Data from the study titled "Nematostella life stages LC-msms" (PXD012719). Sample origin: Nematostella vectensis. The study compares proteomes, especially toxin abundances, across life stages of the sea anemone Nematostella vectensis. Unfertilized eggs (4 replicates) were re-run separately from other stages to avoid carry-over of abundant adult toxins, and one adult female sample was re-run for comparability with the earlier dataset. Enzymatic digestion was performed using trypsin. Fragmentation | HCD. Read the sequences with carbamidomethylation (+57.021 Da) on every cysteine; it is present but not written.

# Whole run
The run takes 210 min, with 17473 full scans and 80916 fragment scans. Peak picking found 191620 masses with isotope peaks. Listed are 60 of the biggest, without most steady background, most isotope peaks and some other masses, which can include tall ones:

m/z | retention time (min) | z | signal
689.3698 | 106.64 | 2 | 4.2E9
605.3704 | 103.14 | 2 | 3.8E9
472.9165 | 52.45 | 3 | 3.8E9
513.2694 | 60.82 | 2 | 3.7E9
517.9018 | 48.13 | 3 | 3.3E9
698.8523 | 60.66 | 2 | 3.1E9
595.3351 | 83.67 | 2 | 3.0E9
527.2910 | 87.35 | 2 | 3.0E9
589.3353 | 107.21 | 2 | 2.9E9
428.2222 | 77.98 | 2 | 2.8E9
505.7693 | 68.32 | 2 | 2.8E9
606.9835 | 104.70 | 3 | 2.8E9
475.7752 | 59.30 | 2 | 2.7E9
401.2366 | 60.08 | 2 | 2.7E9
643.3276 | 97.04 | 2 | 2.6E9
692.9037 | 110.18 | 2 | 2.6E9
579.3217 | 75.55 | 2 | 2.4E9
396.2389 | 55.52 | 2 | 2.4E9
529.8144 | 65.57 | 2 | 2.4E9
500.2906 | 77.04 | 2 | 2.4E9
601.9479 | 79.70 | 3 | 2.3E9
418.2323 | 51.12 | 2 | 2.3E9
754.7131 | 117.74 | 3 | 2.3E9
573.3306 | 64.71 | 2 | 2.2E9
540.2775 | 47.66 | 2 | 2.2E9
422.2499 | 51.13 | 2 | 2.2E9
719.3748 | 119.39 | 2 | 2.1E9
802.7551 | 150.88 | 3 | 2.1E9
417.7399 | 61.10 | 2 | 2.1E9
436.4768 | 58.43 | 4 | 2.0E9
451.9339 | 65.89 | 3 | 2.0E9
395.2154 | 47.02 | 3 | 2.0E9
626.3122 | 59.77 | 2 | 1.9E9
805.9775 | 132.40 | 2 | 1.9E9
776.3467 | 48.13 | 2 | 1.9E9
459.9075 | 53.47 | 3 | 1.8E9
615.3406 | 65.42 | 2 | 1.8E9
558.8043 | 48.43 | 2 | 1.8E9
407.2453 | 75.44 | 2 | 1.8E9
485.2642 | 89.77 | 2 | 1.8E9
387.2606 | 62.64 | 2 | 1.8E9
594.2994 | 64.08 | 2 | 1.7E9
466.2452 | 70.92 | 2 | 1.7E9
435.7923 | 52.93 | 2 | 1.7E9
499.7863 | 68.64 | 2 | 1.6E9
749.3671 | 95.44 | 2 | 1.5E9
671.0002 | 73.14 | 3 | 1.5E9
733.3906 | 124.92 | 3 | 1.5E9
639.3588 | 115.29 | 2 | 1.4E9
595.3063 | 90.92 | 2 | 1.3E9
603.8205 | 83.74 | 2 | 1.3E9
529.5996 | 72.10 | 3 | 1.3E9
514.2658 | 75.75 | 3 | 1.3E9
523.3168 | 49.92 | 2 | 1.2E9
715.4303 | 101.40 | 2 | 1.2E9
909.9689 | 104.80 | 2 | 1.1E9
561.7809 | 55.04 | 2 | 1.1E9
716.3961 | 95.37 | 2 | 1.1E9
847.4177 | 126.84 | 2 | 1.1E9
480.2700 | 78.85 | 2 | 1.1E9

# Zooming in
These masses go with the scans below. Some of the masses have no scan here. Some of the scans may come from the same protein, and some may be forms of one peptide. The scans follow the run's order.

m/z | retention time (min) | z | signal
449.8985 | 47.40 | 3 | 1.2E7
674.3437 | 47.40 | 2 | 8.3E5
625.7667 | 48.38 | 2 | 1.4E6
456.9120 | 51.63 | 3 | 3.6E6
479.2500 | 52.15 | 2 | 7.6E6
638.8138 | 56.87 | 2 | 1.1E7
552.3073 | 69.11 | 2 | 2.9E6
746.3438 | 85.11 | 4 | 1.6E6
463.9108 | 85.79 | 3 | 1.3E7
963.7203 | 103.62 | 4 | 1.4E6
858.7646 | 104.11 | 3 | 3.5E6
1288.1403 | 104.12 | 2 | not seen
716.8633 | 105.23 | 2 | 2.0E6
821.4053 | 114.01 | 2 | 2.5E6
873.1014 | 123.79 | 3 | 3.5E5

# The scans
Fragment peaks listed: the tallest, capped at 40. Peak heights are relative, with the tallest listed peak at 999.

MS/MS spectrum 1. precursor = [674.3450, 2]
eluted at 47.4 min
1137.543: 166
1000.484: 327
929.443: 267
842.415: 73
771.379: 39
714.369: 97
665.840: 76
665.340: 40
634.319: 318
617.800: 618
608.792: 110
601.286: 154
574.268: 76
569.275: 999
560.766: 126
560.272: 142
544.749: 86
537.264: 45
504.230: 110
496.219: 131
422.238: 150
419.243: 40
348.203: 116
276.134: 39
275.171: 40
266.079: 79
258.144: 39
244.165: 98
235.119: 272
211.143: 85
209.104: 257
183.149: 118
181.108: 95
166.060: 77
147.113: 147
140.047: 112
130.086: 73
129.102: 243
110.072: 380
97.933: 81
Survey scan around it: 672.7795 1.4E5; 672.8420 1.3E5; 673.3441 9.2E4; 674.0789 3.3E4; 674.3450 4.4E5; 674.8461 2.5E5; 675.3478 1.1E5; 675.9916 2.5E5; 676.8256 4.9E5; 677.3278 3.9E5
Peak identities:
mz,ion
110.072,H immonium
129.102,y1-H2O
130.086,y1-NH3
147.113,y1
181.108,int. HA-CO
183.149,a2
209.104,int. HA
211.143,b2
235.119,int. PH
258.144,y2-NH3
275.171,y2
276.134,int. FQ
348.203,b3
419.243,b4
422.238,y3
537.264,y4
560.272,y10-H2O++
560.766,y10-NH3++
569.275,y10++
601.286,b11++
608.792,y11-H2O++
617.800,y11++
634.319,y5
665.340,prec-H2O++
714.369,b7
771.379,y6
842.415,y7
929.443,y8
1000.484,y9
1137.543,y10
Best match: IPHASAHPDFQK
Match probability: 99%
From: Three-domain arginine kinase (I0FXI8)

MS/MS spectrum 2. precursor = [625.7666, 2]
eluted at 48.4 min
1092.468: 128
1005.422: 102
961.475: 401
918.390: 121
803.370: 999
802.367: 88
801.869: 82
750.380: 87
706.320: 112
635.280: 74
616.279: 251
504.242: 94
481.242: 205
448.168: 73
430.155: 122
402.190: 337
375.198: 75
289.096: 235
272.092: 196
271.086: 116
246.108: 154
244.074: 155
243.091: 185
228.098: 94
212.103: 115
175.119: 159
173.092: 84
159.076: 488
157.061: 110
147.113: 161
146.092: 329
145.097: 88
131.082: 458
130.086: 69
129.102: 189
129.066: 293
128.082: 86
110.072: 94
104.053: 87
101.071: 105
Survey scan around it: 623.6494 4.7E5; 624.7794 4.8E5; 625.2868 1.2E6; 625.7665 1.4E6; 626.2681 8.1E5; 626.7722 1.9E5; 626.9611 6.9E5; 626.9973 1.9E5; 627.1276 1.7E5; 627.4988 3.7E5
Peak identities:
mz,ion
104.053,M immonium
131.082,a2
159.076,b2
175.119,y1
228.098,b3-H2O
246.108,b3
375.198,y3
402.190,y7++
430.155,b5-H2O
448.168,b5
504.242,y4
635.280,y5
706.320,y6
803.370,y7
918.390,y8
1005.422,y9
1092.468,y10
Best match: SASSDPAMEAER
Match probability: 90%
From: Three-domain arginine kinase (I0FXI8)

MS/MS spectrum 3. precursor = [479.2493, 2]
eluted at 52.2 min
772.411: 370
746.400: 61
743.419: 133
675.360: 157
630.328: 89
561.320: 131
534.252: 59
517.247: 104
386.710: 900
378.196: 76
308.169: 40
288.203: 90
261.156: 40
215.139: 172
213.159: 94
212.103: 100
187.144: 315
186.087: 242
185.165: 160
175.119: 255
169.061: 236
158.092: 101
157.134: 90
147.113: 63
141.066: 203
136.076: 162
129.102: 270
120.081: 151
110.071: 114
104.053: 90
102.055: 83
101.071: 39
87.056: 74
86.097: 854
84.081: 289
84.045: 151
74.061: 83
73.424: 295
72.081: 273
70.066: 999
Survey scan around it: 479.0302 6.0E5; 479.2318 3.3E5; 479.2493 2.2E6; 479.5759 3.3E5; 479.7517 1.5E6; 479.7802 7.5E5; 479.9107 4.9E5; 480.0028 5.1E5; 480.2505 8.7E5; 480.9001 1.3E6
Peak identities:
mz,ion
70.066,P immonium
86.097,L/I immonium
87.056,N immonium
158.092,a2
169.061,b2-NH3
175.119,y1
186.087,b2
212.103,int. NP
288.203,y2
378.196,y6-NH3++
386.710,y6++
561.320,y4
675.360,y5
772.411,y6
Best match: ANPNCLLR
Match probability: 99%
From: Three-domain arginine kinase (I0FXI8)

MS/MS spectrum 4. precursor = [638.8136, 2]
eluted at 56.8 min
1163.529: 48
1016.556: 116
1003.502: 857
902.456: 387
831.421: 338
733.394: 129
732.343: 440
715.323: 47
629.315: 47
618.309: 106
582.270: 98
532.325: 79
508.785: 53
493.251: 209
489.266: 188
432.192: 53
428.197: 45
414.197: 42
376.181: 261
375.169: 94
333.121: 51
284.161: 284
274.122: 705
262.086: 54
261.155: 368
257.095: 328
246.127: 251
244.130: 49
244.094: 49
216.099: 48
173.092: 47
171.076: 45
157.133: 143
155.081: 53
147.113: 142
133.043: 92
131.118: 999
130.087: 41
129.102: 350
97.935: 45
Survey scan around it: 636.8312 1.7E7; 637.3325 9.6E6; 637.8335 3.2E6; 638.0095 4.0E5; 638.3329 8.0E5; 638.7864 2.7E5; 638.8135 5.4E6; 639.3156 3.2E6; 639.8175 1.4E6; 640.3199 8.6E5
Peak identities:
mz,ion
129.102,y1-H2O
130.087,y1-NH3
133.043,C(cam) immonium
147.113,y1
155.081,int. TA-H2O
173.092,int. TA
216.099,int. NE-CO
244.094,int. NE
244.130,y2-NH3
246.127,a2
261.155,y2
262.086,int. CT
274.122,b2
333.121,int. CTA
375.169,b3
376.181,y3
414.197,int. AVNE
428.197,b4-H2O
432.192,int. CTAV
489.266,y4
493.251,y9-H2O++
582.270,y10++
618.309,y5
715.323,y6-NH3
831.421,y7
902.456,y8
1003.502,y9
1163.529,y10
Best match: LCTAVNELDNK
Match probability: 99%
From: Three-domain arginine kinase (I0FXI8)

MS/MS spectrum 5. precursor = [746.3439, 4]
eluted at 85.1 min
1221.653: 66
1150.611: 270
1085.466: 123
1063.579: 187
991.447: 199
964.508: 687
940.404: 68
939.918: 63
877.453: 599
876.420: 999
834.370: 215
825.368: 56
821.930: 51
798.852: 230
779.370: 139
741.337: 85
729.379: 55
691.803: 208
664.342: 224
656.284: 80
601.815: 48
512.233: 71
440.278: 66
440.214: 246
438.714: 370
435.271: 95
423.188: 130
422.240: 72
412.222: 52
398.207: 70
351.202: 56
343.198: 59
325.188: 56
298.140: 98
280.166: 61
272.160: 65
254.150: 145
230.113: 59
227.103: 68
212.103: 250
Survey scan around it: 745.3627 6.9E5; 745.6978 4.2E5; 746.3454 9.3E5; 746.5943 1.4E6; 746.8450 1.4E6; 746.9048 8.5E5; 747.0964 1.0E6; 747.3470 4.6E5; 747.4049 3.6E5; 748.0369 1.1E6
Peak identities:
mz,ion
212.103,int. NP
227.103,int. PE
298.140,b3-H2O
325.188,int. PNL
435.271,y3
438.714,y7++
440.214,int. PNLD
512.233,int. PEAVD
656.284,b12++
664.342,y5
691.803,b13++
741.337,b14++
779.370,y6
798.852,b15++
825.368,b16-H2O++
834.370,b16++
876.420,y7
939.918,b18++
991.447,y8
1085.466,b10
Best match: LSDGHKSDMNPEAVDAPNLDPDNDFIR
Match probability: 90%
From: Three-domain arginine kinase (I0FXI8)
Another precursor seems to contribute: LSAASVSPVETYIR (2+), giving b3 272.160, b4 343.198, y8 964.508, y9 1063.579, y10 1150.611, y11 1221.653

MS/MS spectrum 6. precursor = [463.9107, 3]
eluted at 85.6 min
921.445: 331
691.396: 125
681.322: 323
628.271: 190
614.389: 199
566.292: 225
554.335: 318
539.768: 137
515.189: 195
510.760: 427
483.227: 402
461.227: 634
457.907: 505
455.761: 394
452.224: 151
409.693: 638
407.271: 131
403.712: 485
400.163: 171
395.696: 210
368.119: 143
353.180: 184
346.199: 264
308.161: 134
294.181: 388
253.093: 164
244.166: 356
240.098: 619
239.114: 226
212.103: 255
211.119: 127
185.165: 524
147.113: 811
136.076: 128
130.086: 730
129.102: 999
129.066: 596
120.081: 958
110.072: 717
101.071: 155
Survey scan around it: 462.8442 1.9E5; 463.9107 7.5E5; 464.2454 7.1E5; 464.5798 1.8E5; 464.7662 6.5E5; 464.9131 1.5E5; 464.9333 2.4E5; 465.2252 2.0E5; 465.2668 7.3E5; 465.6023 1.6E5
Peak identities:
mz,ion
101.071,a1
110.072,H immonium
120.081,F immonium
129.102,y1-H2O
130.086,y1-NH3
147.113,y1
239.114,b2-H2O
240.098,b2-NH3
253.093,int. DH
294.181,y2
346.199,y5++
353.180,b3-NH3
368.119,int. DDH
400.163,int. DHF
403.712,y6++
407.271,y3
409.693,b7-H2O++
452.224,y7-H2O++
457.907,prec-H2O+++
461.227,y7++
483.227,b8-H2O++
510.760,y8++
515.189,int. DDHF
539.768,b9-H2O++
554.335,y4
566.292,b5-H2O
681.322,b6-H2O
691.396,y5
921.445,y7
Best match: QQLVDDHFLFK
Match probability: 99%
From: Three-domain arginine kinase (I0FXI8)

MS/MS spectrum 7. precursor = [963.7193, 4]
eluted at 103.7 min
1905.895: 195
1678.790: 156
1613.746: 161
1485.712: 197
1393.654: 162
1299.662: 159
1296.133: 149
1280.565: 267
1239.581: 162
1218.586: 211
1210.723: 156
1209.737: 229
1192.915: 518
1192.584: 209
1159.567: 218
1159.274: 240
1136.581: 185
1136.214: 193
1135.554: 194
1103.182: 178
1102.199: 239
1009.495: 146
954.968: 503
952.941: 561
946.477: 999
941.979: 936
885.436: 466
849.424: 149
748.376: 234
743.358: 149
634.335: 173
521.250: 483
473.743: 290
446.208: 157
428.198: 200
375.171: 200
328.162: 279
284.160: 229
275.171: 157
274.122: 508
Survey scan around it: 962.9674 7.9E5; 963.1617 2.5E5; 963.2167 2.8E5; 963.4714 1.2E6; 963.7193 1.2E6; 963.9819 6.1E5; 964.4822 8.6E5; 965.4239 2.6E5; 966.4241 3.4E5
Peak identities:
mz,ion
274.122,b2
375.171,b3
428.198,b4-H2O
446.208,b4
473.743,y9++
521.250,y5
634.335,y6
748.376,y7
849.424,y8
946.477,y9
952.941,y18++
1102.199,y30+++
1192.584,y33+++
1192.915,y33+++ 13C
1239.581,y23++
1280.565,y12
1296.133,y24++
1393.654,y13
1613.746,y15
Best match: LCTAVNELDNKLGFQQLPGHGYLSSCPTNLGTGMR isolated at M+3
Match probability: 70%
Alternatives: LCTAVN[+0.9840]ELDNKLGFQQLPGHGYLSSCPTNLGTGMR isolated at M+2 [10%]; LCTAVNELDN[+0.9840]KLGFQQLPGHGYLSSCPTNLGTGMR isolated at M+2 [5%]
From: Three-domain arginine kinase (I0FXI8)

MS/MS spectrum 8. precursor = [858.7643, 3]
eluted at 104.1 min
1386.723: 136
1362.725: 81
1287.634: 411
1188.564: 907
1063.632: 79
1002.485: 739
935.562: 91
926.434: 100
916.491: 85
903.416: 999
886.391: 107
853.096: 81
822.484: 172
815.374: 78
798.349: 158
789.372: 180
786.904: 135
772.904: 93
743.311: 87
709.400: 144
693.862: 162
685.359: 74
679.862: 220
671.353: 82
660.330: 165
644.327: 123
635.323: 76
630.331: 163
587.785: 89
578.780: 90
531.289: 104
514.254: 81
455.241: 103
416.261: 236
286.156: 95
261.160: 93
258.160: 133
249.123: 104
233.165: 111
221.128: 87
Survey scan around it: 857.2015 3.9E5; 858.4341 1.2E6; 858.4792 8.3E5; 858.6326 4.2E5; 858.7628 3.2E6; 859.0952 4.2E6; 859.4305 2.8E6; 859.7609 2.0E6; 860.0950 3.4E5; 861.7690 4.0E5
Peak identities:
mz,ion
221.128,int. TF-CO
233.165,int. IF-CO
249.123,int. TF
258.160,int. VW-CO
261.160,int. IF
286.156,int. VW
416.261,y3
455.241,b4
514.254,b9++
531.289,y4
578.780,b10-H2O++
587.785,b10++
635.323,b11-H2O++
644.327,b11++
660.330,y5
693.862,b12++
786.904,b13++
789.372,y6
798.349,b7
886.391,y7-NH3
903.416,y7
1002.485,y8
1188.564,y9
1287.634,prec++
1386.723,b12
Best match: GIFHNNDKTFLVWVNEEDQLR
Match probability: 99%
From: Three-domain arginine kinase (I0FXI8)
Another precursor seems to contribute: WAGHQYPQVENAEQLLSTAFRK (3+), giving y6 709.400, y7 822.484, y8 935.562, y9 1063.632

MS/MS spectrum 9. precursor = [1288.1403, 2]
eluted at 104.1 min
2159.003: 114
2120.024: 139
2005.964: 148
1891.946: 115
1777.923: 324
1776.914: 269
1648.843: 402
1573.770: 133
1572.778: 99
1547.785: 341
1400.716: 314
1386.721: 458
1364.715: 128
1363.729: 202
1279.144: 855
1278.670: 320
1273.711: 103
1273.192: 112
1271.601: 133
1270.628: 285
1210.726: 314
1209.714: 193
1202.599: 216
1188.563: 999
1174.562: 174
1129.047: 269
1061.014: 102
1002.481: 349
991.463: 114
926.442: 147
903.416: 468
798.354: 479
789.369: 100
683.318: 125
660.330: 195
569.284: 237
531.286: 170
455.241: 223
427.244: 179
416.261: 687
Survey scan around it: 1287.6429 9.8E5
Peak identities:
mz,ion
416.261,y3
427.244,a4
455.241,b4
531.286,y4
569.284,b5
660.330,y5
683.318,b6
789.369,y6
798.354,b7
903.416,y7
926.442,b8
1002.481,y8
1129.047,y18++
1174.562,b10
1188.563,y9
1202.599,y19++
1270.628,b11-NH3
1279.144,prec-NH3++
1386.721,b12
1400.716,y11
1547.785,y12
1572.778,b13
1573.770,b13 13C
1648.843,y13
1776.914,y14
1777.923,y14 13C
1891.946,y15
2005.964,y16
2120.024,y17
2159.003,b18
Best match: GIFHNNDKTFLVWVNEEDQLR isolated at M+1
Match probability: 99%
From: Three-domain arginine kinase (I0FXI8)

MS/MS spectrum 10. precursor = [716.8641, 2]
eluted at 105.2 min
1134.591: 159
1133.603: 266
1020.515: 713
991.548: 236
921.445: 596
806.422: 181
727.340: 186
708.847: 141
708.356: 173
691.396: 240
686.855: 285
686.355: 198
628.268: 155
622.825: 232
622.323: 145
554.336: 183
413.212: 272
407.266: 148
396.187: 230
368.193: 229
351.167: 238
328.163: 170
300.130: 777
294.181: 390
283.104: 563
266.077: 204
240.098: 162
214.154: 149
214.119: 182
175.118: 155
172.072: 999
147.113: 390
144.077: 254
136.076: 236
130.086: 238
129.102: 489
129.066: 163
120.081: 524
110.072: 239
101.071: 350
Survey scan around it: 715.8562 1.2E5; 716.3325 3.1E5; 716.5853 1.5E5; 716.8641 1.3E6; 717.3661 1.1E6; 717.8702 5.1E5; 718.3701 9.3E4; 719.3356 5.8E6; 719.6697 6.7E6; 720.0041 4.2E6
Against scan 6, this peptide measures about 43.00 Da heavier. The peaks in common include scan 6's y1, y2, y3, y4, y5 and y7.
Peak identities:
mz,ion
101.071,Q immonium
110.072,H immonium
120.081,F immonium
129.102,y1-H2O
130.086,y1-NH3
144.077,a1
147.113,y1
172.072,b1
283.104,b2-NH3
294.181,y2
300.130,b2
396.187,b3-NH3
407.266,y3
413.212,b3
554.336,y4
622.323,y10-H2O++
622.825,y10-NH3++
691.396,y5
708.356,prec-NH3++
806.422,y6
921.445,y7
1020.515,y8
1133.603,y9
Best match: [+43.0058]-QQLVDDHFLFK
Match probability: 85%
From: Three-domain arginine kinase (I0FXI8)

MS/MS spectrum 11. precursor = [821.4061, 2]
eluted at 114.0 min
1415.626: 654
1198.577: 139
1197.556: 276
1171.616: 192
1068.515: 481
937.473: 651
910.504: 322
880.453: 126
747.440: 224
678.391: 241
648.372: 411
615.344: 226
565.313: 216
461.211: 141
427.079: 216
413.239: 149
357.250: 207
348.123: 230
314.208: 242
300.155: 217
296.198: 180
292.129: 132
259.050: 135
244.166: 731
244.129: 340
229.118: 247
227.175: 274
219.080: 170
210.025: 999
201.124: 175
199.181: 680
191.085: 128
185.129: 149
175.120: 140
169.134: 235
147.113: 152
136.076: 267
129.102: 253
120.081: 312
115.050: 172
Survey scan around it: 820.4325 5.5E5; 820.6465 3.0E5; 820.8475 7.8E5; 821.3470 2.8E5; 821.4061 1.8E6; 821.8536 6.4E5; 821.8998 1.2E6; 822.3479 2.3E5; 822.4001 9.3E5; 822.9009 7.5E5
Peak identities:
mz,ion
120.081,F immonium
175.120,y1
199.181,a2
227.175,b2
244.129,int. GSV
296.198,b3-H2O
314.208,b3
348.123,int. SME
565.313,y5
678.391,y6
880.453,y8
937.473,y9
1068.515,y10
1197.556,y11
1415.626,y13
Best match: IISMEMGSDIGSVFR
Match probability: 99%
From: Three-domain arginine kinase (I0FXI8)

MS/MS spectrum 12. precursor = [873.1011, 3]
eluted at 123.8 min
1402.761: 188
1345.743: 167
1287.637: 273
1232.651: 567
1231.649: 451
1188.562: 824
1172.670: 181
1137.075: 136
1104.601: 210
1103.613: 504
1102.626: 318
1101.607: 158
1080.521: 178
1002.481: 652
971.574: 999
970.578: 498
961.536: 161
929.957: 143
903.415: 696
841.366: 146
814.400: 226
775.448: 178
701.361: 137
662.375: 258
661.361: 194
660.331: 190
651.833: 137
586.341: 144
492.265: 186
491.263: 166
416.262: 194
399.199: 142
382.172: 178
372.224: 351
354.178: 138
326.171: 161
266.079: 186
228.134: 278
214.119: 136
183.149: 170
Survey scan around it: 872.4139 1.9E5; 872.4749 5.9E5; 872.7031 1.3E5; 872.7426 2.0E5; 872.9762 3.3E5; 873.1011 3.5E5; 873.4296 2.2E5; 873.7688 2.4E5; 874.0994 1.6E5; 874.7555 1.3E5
Peak identities:
mz,ion
214.119,b2
416.262,y3
660.331,y5
841.366,b7
903.415,y7
1002.481,y8
1188.562,y9
1287.637,y10
Best match: [+43.0058]-GIFHNNDKTFLVWVNEEDQLR
Match probability: 35%
From: Three-domain arginine kinase (I0FXI8), if the peptide is right

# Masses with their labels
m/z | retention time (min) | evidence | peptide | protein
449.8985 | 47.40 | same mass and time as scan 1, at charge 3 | IPHASAHPDFQK | Three-domain arginine kinase (I0FXI8)
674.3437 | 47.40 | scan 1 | IPHASAHPDFQK | Three-domain arginine kinase (I0FXI8)
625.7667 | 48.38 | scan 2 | SASSDPAMEAER | Three-domain arginine kinase (I0FXI8)
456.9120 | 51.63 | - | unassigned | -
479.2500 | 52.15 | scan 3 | ANPNCLLR | Three-domain arginine kinase (I0FXI8)
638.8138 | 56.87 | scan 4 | LCTAVNELDNK | Three-domain arginine kinase (I0FXI8)
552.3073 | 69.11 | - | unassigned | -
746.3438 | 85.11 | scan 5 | LSDGHKSDMNPEAVDAPNLDPDNDFIR | Three-domain arginine kinase (I0FXI8)
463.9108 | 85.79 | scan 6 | QQLVDDHFLFK | Three-domain arginine kinase (I0FXI8)
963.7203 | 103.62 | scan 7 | LCTAVNELDNKLGFQQLPGHGYLSSCPTNLGTGMR isolated at M+3 (uncertain) | Three-domain arginine kinase (I0FXI8)
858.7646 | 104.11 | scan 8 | GIFHNNDKTFLVWVNEEDQLR | Three-domain arginine kinase (I0FXI8)
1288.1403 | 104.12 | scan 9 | GIFHNNDKTFLVWVNEEDQLR isolated at M+1 | Three-domain arginine kinase (I0FXI8)
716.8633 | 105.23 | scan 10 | [+43.0058]-QQLVDDHFLFK | Three-domain arginine kinase (I0FXI8)
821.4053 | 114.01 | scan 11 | IISMEMGSDIGSVFR | Three-domain arginine kinase (I0FXI8)
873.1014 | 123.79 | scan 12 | [+43.0058]-GIFHNNDKTFLVWVNEEDQLR (only a guess) | Three-domain arginine kinase (I0FXI8), if the peptide is right

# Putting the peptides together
- Scans 1, 2, 3, 4, 5, 6, 7, 8, 9, 10 and 11: 9 peptides of Three-domain arginine kinase (I0FXI8). These scans cover residues 14-25, 41-48, 115-141, 199-209, 229-264, 266-300 and 307-318 of its 1081 residues. Scan 12 may belong here too.